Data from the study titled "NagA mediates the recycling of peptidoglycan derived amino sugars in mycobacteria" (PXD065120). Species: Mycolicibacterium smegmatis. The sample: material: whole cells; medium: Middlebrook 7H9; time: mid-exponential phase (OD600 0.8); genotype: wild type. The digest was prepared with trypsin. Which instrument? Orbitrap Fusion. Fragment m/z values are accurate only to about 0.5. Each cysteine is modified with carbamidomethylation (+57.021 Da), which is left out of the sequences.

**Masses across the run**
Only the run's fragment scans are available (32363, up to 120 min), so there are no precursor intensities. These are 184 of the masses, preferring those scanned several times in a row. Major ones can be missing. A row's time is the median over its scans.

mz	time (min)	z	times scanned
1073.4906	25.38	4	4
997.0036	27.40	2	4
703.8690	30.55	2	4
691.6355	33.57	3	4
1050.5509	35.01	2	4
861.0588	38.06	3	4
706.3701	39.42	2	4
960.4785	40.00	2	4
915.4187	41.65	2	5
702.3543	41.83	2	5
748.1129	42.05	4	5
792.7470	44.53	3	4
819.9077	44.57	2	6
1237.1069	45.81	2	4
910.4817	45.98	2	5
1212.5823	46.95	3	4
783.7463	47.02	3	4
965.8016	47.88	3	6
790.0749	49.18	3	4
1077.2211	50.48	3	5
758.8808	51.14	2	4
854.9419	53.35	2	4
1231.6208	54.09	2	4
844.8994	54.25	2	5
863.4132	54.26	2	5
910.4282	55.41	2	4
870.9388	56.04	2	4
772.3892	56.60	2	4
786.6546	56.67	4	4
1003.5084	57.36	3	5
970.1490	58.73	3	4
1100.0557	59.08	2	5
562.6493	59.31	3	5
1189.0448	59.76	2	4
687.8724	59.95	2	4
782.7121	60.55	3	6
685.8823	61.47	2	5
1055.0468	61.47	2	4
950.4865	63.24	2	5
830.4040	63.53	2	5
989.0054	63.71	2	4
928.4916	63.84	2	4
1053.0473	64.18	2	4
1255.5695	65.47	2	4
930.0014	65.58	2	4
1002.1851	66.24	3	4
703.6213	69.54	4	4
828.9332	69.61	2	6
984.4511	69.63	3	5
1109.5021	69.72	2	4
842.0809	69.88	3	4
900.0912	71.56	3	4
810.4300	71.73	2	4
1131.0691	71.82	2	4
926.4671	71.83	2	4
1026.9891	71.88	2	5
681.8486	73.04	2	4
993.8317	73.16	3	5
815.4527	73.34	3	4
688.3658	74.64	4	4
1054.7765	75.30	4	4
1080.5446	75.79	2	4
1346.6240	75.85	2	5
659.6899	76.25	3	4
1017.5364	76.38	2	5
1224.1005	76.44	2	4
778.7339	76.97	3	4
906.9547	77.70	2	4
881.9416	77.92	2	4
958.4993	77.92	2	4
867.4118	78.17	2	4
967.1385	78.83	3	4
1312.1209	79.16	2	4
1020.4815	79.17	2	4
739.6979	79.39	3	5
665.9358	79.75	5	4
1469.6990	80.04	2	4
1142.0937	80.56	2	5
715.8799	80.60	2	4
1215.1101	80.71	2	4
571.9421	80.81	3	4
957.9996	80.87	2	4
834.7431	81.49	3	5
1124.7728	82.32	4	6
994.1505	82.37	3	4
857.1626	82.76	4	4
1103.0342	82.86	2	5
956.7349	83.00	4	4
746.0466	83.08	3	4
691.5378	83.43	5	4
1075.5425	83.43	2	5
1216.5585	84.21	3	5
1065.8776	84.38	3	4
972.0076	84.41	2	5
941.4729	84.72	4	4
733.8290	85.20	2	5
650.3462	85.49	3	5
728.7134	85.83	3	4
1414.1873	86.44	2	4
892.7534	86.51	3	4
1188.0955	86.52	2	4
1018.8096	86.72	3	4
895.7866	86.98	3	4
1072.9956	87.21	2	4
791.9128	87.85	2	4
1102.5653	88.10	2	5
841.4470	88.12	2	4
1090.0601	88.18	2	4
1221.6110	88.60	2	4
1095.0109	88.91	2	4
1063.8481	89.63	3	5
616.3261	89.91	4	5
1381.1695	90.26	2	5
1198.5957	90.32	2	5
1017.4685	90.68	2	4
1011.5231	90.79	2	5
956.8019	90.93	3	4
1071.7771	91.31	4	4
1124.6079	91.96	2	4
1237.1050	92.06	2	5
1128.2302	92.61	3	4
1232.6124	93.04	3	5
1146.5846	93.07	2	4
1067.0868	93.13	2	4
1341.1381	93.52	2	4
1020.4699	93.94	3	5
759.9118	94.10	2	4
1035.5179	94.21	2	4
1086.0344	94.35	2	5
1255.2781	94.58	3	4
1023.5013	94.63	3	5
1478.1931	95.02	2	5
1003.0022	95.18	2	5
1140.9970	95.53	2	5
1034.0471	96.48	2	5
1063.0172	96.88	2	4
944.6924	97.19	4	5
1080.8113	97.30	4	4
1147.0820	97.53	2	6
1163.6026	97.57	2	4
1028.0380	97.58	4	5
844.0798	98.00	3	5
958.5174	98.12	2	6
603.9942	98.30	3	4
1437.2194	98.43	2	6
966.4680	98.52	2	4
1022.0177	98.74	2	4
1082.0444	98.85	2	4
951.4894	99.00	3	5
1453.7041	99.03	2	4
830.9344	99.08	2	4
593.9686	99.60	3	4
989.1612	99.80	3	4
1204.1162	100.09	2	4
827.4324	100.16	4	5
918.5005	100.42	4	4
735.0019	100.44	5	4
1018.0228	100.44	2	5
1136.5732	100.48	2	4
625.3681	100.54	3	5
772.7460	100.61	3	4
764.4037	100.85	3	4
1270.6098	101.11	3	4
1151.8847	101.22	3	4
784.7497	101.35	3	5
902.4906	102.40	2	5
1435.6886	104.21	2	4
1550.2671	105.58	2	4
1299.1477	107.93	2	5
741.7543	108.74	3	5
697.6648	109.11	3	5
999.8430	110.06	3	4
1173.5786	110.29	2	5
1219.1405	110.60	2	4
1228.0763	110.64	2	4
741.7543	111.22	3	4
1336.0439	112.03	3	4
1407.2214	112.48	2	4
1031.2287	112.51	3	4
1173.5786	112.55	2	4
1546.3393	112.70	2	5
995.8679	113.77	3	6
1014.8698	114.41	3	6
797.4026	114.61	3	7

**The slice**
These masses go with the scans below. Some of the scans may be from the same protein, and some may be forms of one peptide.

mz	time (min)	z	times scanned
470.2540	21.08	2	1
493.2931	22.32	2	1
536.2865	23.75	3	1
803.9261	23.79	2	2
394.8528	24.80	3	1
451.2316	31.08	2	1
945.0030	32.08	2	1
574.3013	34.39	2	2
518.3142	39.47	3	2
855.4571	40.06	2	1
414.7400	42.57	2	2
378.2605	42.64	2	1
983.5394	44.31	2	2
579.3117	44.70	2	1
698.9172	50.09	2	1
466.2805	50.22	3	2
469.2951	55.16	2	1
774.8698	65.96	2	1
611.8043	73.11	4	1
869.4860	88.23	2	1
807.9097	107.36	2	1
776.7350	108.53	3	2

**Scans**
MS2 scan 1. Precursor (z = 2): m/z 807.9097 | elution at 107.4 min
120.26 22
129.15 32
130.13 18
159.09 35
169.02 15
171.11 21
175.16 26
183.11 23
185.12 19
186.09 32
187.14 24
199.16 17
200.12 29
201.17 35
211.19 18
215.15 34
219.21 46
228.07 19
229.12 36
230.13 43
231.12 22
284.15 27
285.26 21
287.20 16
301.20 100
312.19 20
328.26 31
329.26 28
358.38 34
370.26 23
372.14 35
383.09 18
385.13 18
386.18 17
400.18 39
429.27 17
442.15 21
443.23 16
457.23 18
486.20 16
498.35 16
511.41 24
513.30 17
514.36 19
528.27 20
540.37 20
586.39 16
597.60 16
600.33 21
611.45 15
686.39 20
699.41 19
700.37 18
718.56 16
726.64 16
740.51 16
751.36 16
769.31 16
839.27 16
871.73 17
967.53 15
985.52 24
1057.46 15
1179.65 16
Candidate: LDVWNASAQVANDVL
Estimated confidence: fairly high
Other contenders: n/a
Protein: Phosphoglycerate mutase (MSMEI_4467, I7GCI6)
Marked peaks: 159.09 imm W, 201.17 a2, 211.19 b2-H2O, 229.12 b2, 328.26 b3, 486.20 a4, 513.30 y5-H2O, 514.36 b4, 600.33 a5, 611.45 b5-NH3, 699.41 b6, 740.51 y7-H2O, 769.31 b7-NH3, 967.53 b9-H2O, 985.52 b9

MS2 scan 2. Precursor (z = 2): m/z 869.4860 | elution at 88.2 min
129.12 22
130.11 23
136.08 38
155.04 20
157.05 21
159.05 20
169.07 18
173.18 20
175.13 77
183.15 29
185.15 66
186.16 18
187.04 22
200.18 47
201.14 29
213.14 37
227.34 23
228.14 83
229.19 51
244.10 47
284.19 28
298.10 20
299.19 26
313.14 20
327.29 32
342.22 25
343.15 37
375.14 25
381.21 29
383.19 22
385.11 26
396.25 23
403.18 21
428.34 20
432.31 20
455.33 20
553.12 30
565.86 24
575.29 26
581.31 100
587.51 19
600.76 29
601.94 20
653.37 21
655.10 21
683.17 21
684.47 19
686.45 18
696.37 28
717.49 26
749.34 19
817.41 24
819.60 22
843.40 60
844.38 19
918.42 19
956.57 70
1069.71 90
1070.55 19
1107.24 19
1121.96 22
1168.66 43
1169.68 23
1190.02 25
Candidate: GGLVNEVLIFDGHLVR
Estimated confidence: high
Other contenders: n/a
Protein: SnoaL-like domain-containing protein (MSMEI_1397, I7F8I7)
Marked peaks: 157.05 y1-H2O, 175.13 y1, 200.18 a3, 228.14 b3, 299.19 a4, 327.29 b4, 581.31 y5, 696.37 y6, 843.40 y7, 844.38 y7 M+1, 956.57 y8, 1069.71 y9, 1070.55 y9 M+1, 1168.66 y10, 1169.68 y10 M+1

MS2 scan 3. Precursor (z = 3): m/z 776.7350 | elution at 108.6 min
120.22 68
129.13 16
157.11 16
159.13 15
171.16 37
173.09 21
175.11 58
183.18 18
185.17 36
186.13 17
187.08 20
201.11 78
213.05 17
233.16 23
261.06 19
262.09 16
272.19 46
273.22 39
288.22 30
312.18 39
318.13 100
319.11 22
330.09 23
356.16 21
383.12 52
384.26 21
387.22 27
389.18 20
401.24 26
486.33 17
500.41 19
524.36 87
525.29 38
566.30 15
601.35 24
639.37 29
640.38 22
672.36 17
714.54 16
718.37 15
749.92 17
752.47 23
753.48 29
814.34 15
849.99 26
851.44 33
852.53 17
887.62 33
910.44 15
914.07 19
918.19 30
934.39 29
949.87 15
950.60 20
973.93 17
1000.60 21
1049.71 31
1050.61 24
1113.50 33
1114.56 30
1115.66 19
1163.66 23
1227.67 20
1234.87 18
Candidate: IGFLAEAEAEAIDM(ox)VLDHVIR
Estimated confidence: high
Other contenders: n/a
Protein: NAD kinase (ppnK, I7FN33)
Marked peaks: 120.22 imm F, 157.11 y1-H2O, 171.16 b2, 175.11 y1, 288.22 y2, 318.13 b3, 387.22 y3, 524.36 y4, 525.29 y4 M+1, 639.37 y5, 752.47 y6, 814.34 y14++ or b8-NH3, 851.44 y7, 852.53 y7 M+1, 914.07 y16++, 949.87 y17++, 1113.50 y9

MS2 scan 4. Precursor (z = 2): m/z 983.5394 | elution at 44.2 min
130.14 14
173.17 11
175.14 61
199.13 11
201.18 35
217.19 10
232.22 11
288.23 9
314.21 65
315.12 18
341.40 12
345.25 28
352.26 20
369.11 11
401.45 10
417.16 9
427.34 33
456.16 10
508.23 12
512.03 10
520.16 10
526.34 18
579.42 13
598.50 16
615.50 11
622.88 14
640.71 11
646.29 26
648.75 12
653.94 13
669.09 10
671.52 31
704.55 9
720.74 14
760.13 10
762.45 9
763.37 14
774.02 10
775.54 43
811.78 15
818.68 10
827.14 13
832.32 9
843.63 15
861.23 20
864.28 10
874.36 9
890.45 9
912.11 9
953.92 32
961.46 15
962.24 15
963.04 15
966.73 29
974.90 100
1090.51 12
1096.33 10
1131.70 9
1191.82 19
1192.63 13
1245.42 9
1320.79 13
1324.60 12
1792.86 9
Candidate: SILLVVHTGRDEATEVAR
Estimated confidence: high
Other contenders: n/a
Protein: NAD kinase (ppnK, I7FN33)
Marked peaks: 173.17 a2, 175.14 y1, 201.18 b2, 314.21 b3, 345.25 y3, 427.34 b4, 526.34 b5, 646.29 y6, 671.52 y12++, 762.45 b7, 775.54 y7, 827.14 y15++, 861.23 b16++, 890.45 y8, 974.90 prec-H2O++, 1191.82 b11, 1192.63 b11 M+1, 1320.79 b12

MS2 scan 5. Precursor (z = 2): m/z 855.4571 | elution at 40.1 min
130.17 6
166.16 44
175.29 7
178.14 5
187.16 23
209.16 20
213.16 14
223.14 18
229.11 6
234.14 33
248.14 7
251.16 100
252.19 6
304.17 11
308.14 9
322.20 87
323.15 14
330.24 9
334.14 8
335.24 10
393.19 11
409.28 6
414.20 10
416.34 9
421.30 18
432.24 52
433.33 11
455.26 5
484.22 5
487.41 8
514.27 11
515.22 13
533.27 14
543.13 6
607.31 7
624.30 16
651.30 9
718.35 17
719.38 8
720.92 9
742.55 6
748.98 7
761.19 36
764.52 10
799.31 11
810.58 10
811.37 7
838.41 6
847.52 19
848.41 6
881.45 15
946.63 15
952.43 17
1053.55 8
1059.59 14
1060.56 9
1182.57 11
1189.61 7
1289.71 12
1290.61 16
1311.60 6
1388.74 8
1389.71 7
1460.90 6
Candidate: IHAVTELVEGQTPSTK
Estimated confidence: high
Other contenders: n/a
Protein: Large ribosomal subunit protein uL4 (rplD, A0QSD2)
Marked peaks: 130.17 y1-NH3, 223.14 a2, 248.14 y2, 251.16 b2, 304.17 b3-H2O, 322.20 b3, 335.24 y3, 393.19 a4, 414.20 y4-H2O, 421.30 b4, 432.24 y4, 433.33 y4 M+1, 515.22 y5-H2O, 533.27 y5, 651.30 b6, 718.35 y7, 719.38 y7 M+1, 764.52 b7, 847.52 y8, 848.41 y8 M+1, 946.63 y9, 1059.59 y10, 1060.56 y10 M+1, 1289.71 y12, 1388.74 y13, 1389.71 y13 M+1

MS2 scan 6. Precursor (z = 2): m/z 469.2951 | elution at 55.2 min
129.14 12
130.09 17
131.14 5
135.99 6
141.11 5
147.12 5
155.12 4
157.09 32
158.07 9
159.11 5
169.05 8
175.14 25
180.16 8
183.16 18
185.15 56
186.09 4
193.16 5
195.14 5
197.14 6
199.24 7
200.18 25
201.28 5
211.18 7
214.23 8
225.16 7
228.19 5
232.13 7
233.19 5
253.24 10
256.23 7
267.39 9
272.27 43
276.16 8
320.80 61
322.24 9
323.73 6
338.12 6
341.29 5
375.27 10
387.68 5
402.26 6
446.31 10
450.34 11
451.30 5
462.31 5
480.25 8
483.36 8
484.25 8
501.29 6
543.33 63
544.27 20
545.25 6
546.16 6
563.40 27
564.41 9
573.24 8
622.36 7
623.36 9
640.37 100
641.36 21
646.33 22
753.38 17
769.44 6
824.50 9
Candidate: IALPPALSR
Estimated confidence: high
Other contenders: n/a
Protein: Riboflavin synthase (ribE, A0QWU9)
Marked peaks: 157.09 a2 or y1-H2O, 175.14 y1, 185.15 b2, 272.27 y5++, 320.80 y6++, 375.27 y3, 446.31 y4, 543.33 y5, 544.27 y5 M+1, 563.40 b6, 564.41 b6 M+1, 622.36 y6-H2O, 623.36 y6-NH3, 640.37 y6, 641.36 y6 M+1, 753.38 y7, 824.50 y8

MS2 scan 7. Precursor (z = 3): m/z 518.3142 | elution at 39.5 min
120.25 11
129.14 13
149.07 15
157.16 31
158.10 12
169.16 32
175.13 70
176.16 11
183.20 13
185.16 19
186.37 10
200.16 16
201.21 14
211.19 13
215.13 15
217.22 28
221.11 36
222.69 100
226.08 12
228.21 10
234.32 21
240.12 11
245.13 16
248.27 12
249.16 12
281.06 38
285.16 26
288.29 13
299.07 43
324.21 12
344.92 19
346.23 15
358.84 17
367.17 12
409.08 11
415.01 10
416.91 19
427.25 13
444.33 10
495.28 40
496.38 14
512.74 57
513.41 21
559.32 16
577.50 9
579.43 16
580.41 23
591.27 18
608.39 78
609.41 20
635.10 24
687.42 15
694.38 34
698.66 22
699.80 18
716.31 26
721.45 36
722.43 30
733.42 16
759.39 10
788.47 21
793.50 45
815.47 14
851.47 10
Candidate: RQPLLIVSSDLRR
Estimated confidence: high
Other contenders: n/a
Protein: Phosphoglycerate mutase (MSMEI_4467, I7GCI6)
Marked peaks: 129.14 a1, 157.16 y1-H2O, 175.13 y1, 222.69 y3++, 248.27 b4++, 285.16 b2, 367.17 y6++, 416.91 y7++, 427.25 y3-NH3, 444.33 y3, 495.28 b4, 496.38 b4 M+1, 559.32 y4, 580.41 a5, 608.39 b5, 609.41 b5 M+1, 635.10 y11++, 721.45 b6, 733.42 y6

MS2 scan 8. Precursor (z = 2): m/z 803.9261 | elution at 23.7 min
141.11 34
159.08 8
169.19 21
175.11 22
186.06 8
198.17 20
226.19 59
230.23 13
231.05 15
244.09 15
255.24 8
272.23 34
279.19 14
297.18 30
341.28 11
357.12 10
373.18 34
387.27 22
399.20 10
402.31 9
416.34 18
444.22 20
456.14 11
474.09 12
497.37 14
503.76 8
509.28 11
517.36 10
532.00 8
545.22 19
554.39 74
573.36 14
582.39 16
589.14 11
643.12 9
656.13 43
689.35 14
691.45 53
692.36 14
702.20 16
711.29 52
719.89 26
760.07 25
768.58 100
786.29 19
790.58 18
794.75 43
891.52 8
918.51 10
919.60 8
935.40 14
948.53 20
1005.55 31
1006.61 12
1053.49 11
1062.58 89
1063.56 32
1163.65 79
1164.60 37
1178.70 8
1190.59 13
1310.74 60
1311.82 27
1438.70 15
Candidate: APQFTGGGTVHGPKPR
Estimated confidence: high
Other contenders: n/a
Protein: Large ribosomal subunit protein uL4 (rplD, A0QSD2)
Marked peaks: 141.11 a2, 169.19 b2, 175.11 y1, 255.24 y2-NH3, 272.23 y2, 279.19 b3-H2O, 297.18 b3, 416.34 a4, 444.22 b4, 497.37 y4, 503.76 y10++, 517.36 a5, 532.00 y11++, 545.22 b5, 554.39 y5, 573.36 y12-H2O++, 582.39 y12++, 656.13 y13++, 691.45 y6, 692.36 y6 M+1, 719.89 y14++, 768.58 y15++, 790.58 y7, 794.75 prec-H2O++, 891.52 y8, 948.53 y9, 1005.55 y10, 1006.61 y10 M+1, 1053.49 b11, 1062.58 y11, 1063.56 y11 M+1, 1163.65 y12, 1164.60 y12 M+1, 1190.59 b13-NH3, 1310.74 y13, 1311.82 y13 M+1, 1438.70 y14

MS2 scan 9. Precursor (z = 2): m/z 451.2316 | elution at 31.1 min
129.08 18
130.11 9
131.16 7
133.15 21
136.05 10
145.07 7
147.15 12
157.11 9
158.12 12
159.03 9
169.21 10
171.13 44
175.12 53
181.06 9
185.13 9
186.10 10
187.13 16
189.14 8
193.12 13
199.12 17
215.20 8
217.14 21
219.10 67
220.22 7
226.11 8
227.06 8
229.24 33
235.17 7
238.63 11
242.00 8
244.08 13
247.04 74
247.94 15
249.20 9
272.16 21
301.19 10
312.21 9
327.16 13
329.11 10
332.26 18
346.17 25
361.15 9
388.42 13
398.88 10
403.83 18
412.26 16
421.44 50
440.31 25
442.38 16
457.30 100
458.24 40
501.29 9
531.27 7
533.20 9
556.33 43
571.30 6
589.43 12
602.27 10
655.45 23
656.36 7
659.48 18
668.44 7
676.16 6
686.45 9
Candidate: DMVVPAGGR
Estimated confidence: high
Other contenders: n/a
Protein: NAD kinase (ppnK, I7FN33)
Marked peaks: 157.11 y1-H2O, 158.12 y1-NH3, 175.12 y1, 219.10 a2, 229.24 y5++, 247.04 b2, 272.16 y3-NH3, 346.17 b3, 442.38 prec-H2O++, 457.30 y5, 458.24 y5 M+1, 556.33 y6, 655.45 y7, 656.36 y7 M+1

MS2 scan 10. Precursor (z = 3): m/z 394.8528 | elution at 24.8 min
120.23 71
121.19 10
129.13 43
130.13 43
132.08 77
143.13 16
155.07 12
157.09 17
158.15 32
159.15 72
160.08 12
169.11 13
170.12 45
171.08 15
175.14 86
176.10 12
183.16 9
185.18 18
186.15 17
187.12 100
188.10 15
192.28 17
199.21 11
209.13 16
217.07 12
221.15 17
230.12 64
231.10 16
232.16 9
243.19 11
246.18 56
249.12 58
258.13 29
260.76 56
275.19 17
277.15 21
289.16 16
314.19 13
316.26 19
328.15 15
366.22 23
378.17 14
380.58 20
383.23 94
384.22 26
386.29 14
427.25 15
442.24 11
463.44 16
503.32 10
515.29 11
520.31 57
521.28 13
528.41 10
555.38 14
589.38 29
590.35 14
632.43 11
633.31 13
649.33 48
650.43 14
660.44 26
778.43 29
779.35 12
Candidate: AWFEEHHAR
Estimated confidence: high
Other contenders: n/a
Protein: Cis-3-chloroacrylic acid dehalogenase, putative (MSMEG_3359, A0QXM8)
Marked peaks: 120.23 imm F, 157.09 y1-H2O, 158.15 y1-NH3, 159.15 imm W, 175.14 y1, 192.28 y3++, 230.12 a2, 246.18 y2, 258.13 b2, 260.76 y4++, 366.22 y3-NH3, 383.23 y3, 384.22 y3 M+1, 463.44 y7++, 520.31 y4, 521.28 y4 M+1, 649.33 y5, 650.43 y5 M+1, 778.43 y6, 779.35 y6 M+1

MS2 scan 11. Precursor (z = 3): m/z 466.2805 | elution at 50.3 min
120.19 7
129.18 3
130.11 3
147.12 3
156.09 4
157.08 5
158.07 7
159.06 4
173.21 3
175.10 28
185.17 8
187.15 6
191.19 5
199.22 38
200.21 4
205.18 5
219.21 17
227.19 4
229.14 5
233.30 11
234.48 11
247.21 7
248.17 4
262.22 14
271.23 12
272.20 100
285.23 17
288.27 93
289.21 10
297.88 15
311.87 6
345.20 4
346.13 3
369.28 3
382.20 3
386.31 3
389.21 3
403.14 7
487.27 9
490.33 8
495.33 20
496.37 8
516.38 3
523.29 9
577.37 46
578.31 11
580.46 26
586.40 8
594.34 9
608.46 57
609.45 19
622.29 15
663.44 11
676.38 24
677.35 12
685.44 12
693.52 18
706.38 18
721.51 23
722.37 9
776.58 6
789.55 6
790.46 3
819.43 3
Against scan 7, the neutral mass is about 156.10 Da lighter. Shared peaks include scan 7's b2, b4, b5, b6 and y1. Shifted by that mass: that scan's y3 to 288.27 (y2 here), y6 to 577.37 (y5 here).
Candidate: RQPLLIVSSDLR
Estimated confidence: high
Other contenders: n/a
Protein: Phosphoglycerate mutase (MSMEI_4467, I7GCI6)
Marked peaks: 129.18 a1, 175.10 y1, 271.23 y2-NH3, 285.23 b2, 288.27 y2, 382.20 b3, 490.33 y4, 495.33 b4, 496.37 b4 M+1, 577.37 y5, 578.31 y5 M+1, 580.46 a5, 608.46 b5, 609.45 b5 M+1, 676.38 y6, 677.35 y6 M+1, 721.51 b6, 722.37 b6 M+1, 789.55 y7, 790.46 y7 M+1

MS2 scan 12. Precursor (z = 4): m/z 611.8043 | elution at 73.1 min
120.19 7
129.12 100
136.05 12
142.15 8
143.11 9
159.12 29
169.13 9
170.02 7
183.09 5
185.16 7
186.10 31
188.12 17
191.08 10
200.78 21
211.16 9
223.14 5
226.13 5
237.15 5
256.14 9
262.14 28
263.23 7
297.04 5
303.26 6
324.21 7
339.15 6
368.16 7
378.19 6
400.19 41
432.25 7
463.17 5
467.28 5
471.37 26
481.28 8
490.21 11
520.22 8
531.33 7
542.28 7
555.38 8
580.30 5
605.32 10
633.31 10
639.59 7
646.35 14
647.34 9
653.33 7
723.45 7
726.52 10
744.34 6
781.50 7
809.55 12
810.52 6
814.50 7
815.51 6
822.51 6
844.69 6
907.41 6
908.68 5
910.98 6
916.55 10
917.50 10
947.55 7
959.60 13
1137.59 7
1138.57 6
Candidate: ETHLGDWQGLTHLEVDAAAPGAR
Estimated confidence: fairly high
Other contenders: n/a
Protein: Phosphoglycerate mutase (MSMEI_4467, I7GCI6)
Marked peaks: 159.12 imm W, 200.78 y4++, 303.26 y3, 368.16 b3, 400.19 y4, 463.17 b4-H2O, 471.37 y5, 481.28 b4, 520.22 b5-H2O, 542.28 y6, 653.33 b6, 809.55 b14++ or y9-H2O, 916.55 b16++, 1137.59 b10

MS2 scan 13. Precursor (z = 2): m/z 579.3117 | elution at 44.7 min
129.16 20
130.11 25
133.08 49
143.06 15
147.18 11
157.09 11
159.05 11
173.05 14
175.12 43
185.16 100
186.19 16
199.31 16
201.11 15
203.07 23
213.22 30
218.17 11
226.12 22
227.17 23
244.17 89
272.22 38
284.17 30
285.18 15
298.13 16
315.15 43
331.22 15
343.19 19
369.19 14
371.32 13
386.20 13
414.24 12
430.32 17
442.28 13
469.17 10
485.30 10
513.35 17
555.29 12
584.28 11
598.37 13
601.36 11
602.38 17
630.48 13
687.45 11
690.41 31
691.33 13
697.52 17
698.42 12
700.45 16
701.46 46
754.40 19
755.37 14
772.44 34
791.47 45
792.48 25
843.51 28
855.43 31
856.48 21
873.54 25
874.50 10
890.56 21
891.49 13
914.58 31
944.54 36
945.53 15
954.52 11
Candidate: DQAAAAAEVLAK
Estimated confidence: high
Other contenders: n/a
Protein: Phosphoglycerate mutase (MSMEI_4467, I7GCI6)
Marked peaks: 129.16 y1-H2O, 130.11 y1-NH3, 147.18 y1, 201.11 y2-NH3, 218.17 y2, 226.12 b2-H2O, 227.17 b2-NH3, 244.17 b2, 298.13 b3-NH3, 315.15 b3, 331.22 y3, 369.19 b4-NH3, 386.20 b4, 430.32 y4, 630.48 y6, 701.46 y7, 772.44 y8, 843.51 y9, 914.58 y10

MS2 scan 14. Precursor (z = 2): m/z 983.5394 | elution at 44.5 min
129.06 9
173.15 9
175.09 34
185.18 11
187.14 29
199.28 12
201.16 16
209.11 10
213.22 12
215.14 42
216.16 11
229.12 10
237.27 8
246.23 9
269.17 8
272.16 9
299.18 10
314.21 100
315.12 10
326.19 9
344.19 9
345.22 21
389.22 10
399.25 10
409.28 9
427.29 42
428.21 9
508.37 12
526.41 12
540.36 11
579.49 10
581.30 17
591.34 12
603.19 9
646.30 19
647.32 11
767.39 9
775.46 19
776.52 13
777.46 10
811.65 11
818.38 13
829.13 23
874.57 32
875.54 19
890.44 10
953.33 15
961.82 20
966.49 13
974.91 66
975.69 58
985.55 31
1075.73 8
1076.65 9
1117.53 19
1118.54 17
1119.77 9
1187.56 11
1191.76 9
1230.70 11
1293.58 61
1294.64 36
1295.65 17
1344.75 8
Same precursor as scan 4 and at about the same time. Recurring here: scan 4's b4, b5, b11, y1, y3, y6, y7 and y8.
Candidate: SILLVVHTGRDEATEVAR
Estimated confidence: high
Other contenders: n/a
Protein: NAD kinase (ppnK, I7FN33)
Marked peaks: 173.15 a2, 175.09 y1, 201.16 b2, 229.12 y2-NH3, 246.23 y2, 314.21 b3, 345.22 y3, 399.25 a4, 409.28 b4-H2O, 427.29 b4, 428.21 b4 M+1, 508.37 b5-H2O, 526.41 b5, 646.30 y6, 775.46 y7, 874.57 y16-H2O++, 890.44 y8, 974.91 prec-H2O++, 1076.65 b10, 1187.56 y11-NH3, 1191.76 b11

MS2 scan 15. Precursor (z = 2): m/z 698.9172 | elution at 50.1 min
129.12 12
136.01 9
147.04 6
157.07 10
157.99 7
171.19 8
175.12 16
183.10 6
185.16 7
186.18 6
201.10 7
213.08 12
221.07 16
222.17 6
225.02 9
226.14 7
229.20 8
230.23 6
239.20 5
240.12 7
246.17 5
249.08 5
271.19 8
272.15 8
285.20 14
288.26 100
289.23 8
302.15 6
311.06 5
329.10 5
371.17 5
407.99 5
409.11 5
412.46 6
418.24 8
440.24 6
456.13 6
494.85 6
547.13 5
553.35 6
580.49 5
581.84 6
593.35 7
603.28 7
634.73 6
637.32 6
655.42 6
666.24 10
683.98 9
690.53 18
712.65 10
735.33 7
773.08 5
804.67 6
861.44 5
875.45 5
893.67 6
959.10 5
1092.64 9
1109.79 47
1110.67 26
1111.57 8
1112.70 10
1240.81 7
The same neutral mass as scan 11, at another charge and at about the same time. Recurring here: scan 11's b2, y1 and y2.
Candidate: RQPLLIVSSDLR
Estimated confidence: fairly high
Other contenders: n/a
Protein: Phosphoglycerate mutase (MSMEI_4467, I7GCI6)
Marked peaks: 129.12 a1, 157.07 y1-H2O, 175.12 y1, 271.19 y2-NH3, 285.20 b2, 288.26 y2, 580.49 a5, 1092.64 b10-NH3, 1109.79 b10, 1110.67 b10 M+1, 1112.70 y10, 1240.81 y11

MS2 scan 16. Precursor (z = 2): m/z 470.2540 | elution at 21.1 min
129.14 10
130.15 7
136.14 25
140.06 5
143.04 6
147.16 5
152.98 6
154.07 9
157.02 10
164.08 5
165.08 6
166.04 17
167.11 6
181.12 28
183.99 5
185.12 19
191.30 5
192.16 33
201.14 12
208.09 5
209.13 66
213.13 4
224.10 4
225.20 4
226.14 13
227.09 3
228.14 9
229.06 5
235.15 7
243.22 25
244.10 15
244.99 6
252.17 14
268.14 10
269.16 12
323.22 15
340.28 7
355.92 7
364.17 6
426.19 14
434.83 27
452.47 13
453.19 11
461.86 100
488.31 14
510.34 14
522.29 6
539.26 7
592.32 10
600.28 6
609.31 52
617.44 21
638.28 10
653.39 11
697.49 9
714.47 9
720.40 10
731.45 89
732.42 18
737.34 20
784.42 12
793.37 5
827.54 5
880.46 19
Candidate: AHNEIISR
Estimated confidence: high
Other contenders: n/a
Protein: NAD kinase (ppnK, I7FN33)
Marked peaks: 181.12 a2, 209.13 b2, 323.22 b3, 434.83 y7++, 488.31 y4, 617.44 y5, 714.47 y6-NH3, 731.45 y6, 732.42 y6 M+1

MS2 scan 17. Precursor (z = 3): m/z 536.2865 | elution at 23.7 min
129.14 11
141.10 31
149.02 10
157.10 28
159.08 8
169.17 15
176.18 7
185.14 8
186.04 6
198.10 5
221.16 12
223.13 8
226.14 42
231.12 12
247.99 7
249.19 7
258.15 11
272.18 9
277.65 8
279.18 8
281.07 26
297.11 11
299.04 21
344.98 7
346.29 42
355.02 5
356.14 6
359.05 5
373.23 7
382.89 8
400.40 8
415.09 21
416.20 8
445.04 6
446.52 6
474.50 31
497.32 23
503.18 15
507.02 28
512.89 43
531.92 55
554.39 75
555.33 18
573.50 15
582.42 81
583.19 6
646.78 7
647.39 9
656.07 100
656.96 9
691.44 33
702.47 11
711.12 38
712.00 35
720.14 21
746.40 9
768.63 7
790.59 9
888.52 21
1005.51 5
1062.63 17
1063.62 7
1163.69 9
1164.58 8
The same neutral mass as scan 8, in a different charge state and at about the same time. Recurring here: scan 8's y10, y11, y11++, y12, y12++, y13++, y14++ and y15++.
Candidate: APQFTGGGTVHGPKPR
Estimated confidence: high
Other contenders: n/a
Protein: Large ribosomal subunit protein uL4 (rplD, A0QSD2)
Marked peaks: 141.10 a2, 157.10 y1-H2O, 169.17 b2, 249.19 y4++, 272.18 y2, 277.65 y5++, 279.18 b3-H2O, 297.11 b3, 346.29 y6++, 355.02 y11+++, 446.52 y8++, 474.50 y9++ or y14-H2O+++, 497.32 y4, 503.18 y10++, 512.89 y15+++, 531.92 y11++, 554.39 y5, 555.33 y5 M+1, 573.50 y12-H2O++, 582.42 y12++, 656.07 y13++, 691.44 y6, 720.14 y14++, 768.63 y15++, 790.59 y7, 1005.51 y10, 1062.63 y11, 1063.62 y11 M+1, 1163.69 y12, 1164.58 y12 M+1

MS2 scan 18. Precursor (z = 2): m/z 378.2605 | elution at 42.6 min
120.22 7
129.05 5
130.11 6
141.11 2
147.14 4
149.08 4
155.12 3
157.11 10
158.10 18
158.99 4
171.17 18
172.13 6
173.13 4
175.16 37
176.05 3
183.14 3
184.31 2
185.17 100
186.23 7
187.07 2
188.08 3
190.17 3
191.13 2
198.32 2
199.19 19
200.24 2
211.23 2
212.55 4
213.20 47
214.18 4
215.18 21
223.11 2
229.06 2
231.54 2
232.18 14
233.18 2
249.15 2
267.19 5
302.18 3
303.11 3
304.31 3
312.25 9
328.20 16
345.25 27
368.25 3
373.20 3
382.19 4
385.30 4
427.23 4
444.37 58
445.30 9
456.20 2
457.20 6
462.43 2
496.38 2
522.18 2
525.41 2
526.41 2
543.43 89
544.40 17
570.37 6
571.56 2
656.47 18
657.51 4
Candidate: VLVVIGR
Estimated confidence: high
Other contenders: n/a
Protein: Large ribosomal subunit protein uL4 (rplD, A0QSD2)
Marked peaks: 157.11 y1-H2O, 158.10 y1-NH3, 175.16 y1, 185.17 a2, 213.20 b2, 215.18 y2-NH3, 232.18 y2, 312.25 b3, 328.20 y3-NH3, 345.25 y3, 444.37 y4, 445.30 y4 M+1, 526.41 y5-NH3, 543.43 y5, 544.40 y5 M+1, 656.47 y6, 657.51 y6 M+1

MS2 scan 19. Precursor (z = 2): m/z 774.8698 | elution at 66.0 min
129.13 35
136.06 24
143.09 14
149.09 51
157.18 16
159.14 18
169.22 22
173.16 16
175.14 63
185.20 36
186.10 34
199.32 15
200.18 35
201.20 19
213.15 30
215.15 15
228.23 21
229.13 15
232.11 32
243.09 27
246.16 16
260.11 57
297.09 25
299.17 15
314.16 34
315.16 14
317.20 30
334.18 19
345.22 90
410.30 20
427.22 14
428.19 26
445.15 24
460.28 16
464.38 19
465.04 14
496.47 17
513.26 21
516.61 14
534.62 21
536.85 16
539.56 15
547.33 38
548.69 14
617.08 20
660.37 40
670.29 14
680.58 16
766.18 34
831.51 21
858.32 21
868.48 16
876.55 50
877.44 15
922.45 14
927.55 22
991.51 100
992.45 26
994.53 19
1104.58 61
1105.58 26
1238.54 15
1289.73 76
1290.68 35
Candidate: MQGQLDTDLSDLGR
Estimated confidence: high
Other contenders: n/a
Protein: Phosphoglycerate mutase (MSMEI_4467, I7GCI6)
Marked peaks: 157.18 y1-H2O, 175.14 y1, 215.15 y2-NH3, 232.11 a2 or y2, 243.09 b2-NH3, 260.11 b2, 299.17 b3-H2O, 317.20 b3, 345.22 y3, 427.22 b4-H2O, 428.19 b4-NH3, 445.15 b4, 460.28 y4, 496.47 y9++, 547.33 y5, 617.08 y11++, 660.37 y6, 766.18 prec-H2O++, 876.55 y8, 877.44 y8 M+1, 991.51 y9, 992.45 y9 M+1, 1104.58 y10, 1105.58 y10 M+1, 1289.73 y12, 1290.68 y12 M+1

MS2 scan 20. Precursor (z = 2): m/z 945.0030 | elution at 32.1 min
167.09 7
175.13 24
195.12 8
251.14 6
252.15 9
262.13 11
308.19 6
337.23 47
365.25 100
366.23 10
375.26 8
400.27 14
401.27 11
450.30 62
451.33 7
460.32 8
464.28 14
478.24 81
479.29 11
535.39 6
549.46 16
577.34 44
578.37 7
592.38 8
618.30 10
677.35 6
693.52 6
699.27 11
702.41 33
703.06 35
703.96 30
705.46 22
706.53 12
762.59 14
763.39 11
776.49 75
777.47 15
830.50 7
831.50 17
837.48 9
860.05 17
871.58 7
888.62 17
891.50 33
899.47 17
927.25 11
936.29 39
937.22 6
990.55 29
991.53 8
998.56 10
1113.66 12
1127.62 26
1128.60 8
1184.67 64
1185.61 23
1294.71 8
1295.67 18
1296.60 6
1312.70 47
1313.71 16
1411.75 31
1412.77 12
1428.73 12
Candidate: LGGHIVQGHVDGTGSVISR
Estimated confidence: high
Other contenders: n/a
Protein: Riboflavin synthase (ribE, A0QWU9)
Marked peaks: 175.13 y1, 262.13 y2, 337.23 a4, 365.25 b4, 366.23 b4 M+1, 375.26 y3, 450.30 a5 or b9++, 460.32 b5-H2O, 478.24 b5, 479.29 b5 M+1, 549.46 a6, 577.34 b6, 578.37 b6 M+1, 618.30 y6, 677.35 a7, 702.41 y7-NH3, 705.46 b7, 762.59 b8, 776.49 y8, 777.47 y8 M+1, 831.50 y16++, 860.05 y17++, 871.58 a9, 888.62 y18++, 891.50 y9, 899.47 b9, 936.29 prec-H2O++, 990.55 y10, 991.53 y10 M+1, 998.56 b10, 1113.66 b11, 1127.62 y11, 1128.60 y11 M+1, 1184.67 y12, 1185.61 y12 M+1, 1294.71 y13-H2O, 1295.67 y13-NH3, 1296.60 y13-NH3 M+1, 1312.70 y13, 1313.71 y13 M+1, 1411.75 y14, 1412.77 y14 M+1

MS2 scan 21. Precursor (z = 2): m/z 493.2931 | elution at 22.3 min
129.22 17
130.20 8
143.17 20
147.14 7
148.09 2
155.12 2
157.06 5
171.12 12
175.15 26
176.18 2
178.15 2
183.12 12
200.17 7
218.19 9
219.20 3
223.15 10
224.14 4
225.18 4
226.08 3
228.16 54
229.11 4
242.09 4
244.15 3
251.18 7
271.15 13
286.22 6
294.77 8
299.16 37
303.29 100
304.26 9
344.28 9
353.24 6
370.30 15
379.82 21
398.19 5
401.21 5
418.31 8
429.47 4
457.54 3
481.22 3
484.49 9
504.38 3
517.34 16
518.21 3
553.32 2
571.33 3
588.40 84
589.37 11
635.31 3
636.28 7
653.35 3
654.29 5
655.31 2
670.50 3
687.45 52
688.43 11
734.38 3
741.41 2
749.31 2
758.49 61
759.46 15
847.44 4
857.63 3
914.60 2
Candidate: AGVAVAVDKR
Estimated confidence: high
Other contenders: n/a
Protein: Phosphoglycerate mutase (MSMEI_4467, I7GCI6)
Marked peaks: 129.22 b2, 157.06 y1-H2O, 175.15 y1, 200.17 a3, 228.16 b3, 271.15 a4, 294.77 y5++, 299.16 b4, 303.29 y2, 344.28 y6++, 370.30 a5, 379.82 y7++, 398.19 b5, 401.21 y3-NH3, 418.31 y3, 429.47 y8++, 484.49 prec-H2O++, 517.34 y4, 518.21 y4 M+1, 571.33 y5-NH3, 588.40 y5, 589.37 y5 M+1, 670.50 y6-NH3, 687.45 y6, 688.43 y6 M+1, 741.41 y7-NH3, 758.49 y7, 759.46 y7 M+1, 857.63 y8, 914.60 y9

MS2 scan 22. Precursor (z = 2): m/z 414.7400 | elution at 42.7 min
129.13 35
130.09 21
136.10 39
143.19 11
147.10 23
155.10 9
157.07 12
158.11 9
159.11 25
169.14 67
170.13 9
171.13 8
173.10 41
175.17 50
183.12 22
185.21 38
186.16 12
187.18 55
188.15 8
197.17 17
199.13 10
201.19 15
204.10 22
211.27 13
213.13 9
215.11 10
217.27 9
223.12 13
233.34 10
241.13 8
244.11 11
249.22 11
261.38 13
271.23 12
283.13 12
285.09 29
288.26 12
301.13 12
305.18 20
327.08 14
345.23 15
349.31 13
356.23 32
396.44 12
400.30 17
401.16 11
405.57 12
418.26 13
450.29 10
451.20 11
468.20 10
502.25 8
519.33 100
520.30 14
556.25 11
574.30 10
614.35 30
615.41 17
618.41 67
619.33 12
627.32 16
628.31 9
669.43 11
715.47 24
Candidate: LPVTGWR
Estimated confidence: high
Other contenders: n/a
Protein: NAD kinase (ppnK, I7FN33)
Marked peaks: 159.11 imm W, 175.17 y1, 183.12 a2, 211.27 b2, 400.30 y3-H2O, 418.26 y3, 450.29 b5-H2O, 468.20 b5, 502.25 y4-NH3, 519.33 y4, 520.30 y4 M+1, 618.41 y5, 619.33 y5 M+1, 715.47 y6

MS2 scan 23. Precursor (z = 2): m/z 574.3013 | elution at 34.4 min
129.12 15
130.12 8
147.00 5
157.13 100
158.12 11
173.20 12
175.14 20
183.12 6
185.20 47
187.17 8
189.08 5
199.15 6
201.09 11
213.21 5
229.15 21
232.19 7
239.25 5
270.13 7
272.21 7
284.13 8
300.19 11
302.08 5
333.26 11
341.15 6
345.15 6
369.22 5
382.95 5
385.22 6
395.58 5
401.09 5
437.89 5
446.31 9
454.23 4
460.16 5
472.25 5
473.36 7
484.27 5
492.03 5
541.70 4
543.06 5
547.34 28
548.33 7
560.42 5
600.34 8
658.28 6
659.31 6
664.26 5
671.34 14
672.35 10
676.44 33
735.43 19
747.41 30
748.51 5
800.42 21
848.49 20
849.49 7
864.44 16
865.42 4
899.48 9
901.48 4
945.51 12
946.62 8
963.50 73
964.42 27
Candidate: ALDTAETLGTR
Estimated confidence: high
Other contenders: n/a
Protein: Phosphoglycerate mutase (MSMEI_4467, I7GCI6)
Marked peaks: 157.13 a2, 175.14 y1, 185.20 b2, 272.21 a3, 300.19 b3, 333.26 y3, 401.09 b4, 446.31 y4, 454.23 b5-H2O, 472.25 b5, 547.34 y5, 548.33 y5 M+1, 658.28 y6-H2O, 659.31 y6-NH3, 676.44 y6, 747.41 y7, 748.51 y7 M+1, 848.49 y8, 849.49 y8 M+1, 945.51 y9-H2O or a10, 963.50 y9, 964.42 y9 M+1

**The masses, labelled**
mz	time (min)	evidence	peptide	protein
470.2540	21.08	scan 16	AHNEIISR	ppnK
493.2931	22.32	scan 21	AGVAVAVDKR	Phosphoglycerate mutase (I7GCI6)
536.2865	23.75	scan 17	APQFTGGGTVHGPKPR	rplD
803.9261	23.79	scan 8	APQFTGGGTVHGPKPR	rplD
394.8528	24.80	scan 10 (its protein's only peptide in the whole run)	AWFEEHHAR	Cis-3-chloroacrylic acid dehalogenase, putative (A0QXM8) (rests on one peptide)
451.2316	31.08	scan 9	DMVVPAGGR	ppnK
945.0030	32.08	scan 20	LGGHIVQGHVDGTGSVISR	ribE
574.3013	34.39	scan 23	ALDTAETLGTR	Phosphoglycerate mutase (I7GCI6)
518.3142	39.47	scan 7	RQPLLIVSSDLRR	Phosphoglycerate mutase (I7GCI6)
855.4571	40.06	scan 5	IHAVTELVEGQTPSTK	rplD
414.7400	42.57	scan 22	LPVTGWR	ppnK
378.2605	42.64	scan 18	VLVVIGR	rplD
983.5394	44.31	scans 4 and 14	SILLVVHTGRDEATEVAR	ppnK
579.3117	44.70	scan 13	DQAAAAAEVLAK	Phosphoglycerate mutase (I7GCI6)
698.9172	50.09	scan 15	RQPLLIVSSDLR	Phosphoglycerate mutase (I7GCI6)
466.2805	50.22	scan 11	RQPLLIVSSDLR	Phosphoglycerate mutase (I7GCI6)
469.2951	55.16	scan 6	IALPPALSR	ribE
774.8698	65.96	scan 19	MQGQLDTDLSDLGR	Phosphoglycerate mutase (I7GCI6)
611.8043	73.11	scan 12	ETHLGDWQGLTHLEVDAAAPGAR	Phosphoglycerate mutase (I7GCI6)
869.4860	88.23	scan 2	GGLVNEVLIFDGHLVR	SnoaL-like domain-containing protein (I7F8I7)
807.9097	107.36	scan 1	LDVWNASAQVANDVL	Phosphoglycerate mutase (I7GCI6)
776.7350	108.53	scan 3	IGFLAEAEAEAIDM(ox)VLDHVIR	ppnK

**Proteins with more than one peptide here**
- Scans 1, 7, 11, 12, 13, 15, 19, 21 and 23: 8 peptides of Phosphoglycerate mutase (MSMEI_4467, I7GCI6). These scans cover residues 22-81, 84-106 and 212-226 of its 226 residues.
- Scans 3, 4, 9, 14, 16 and 22: 5 peptides of NAD kinase (ppnK, I7FN33). These scans cover residues 6-23, 110-130, 147-154, 261-269 and 299-305 of its 307 residues.
- Scans 5, 8, 17 and 18: 3 peptides of Large ribosomal subunit protein uL4 (rplD, A0QSD2). These scans cover residues 81-96, 124-139 and 154-160 of its 215 residues.
- Scans 6 and 20: 2 peptides of Riboflavin synthase (ribE, A0QWU9). These scans cover residues 94-112 and 123-131 of its 199 residues.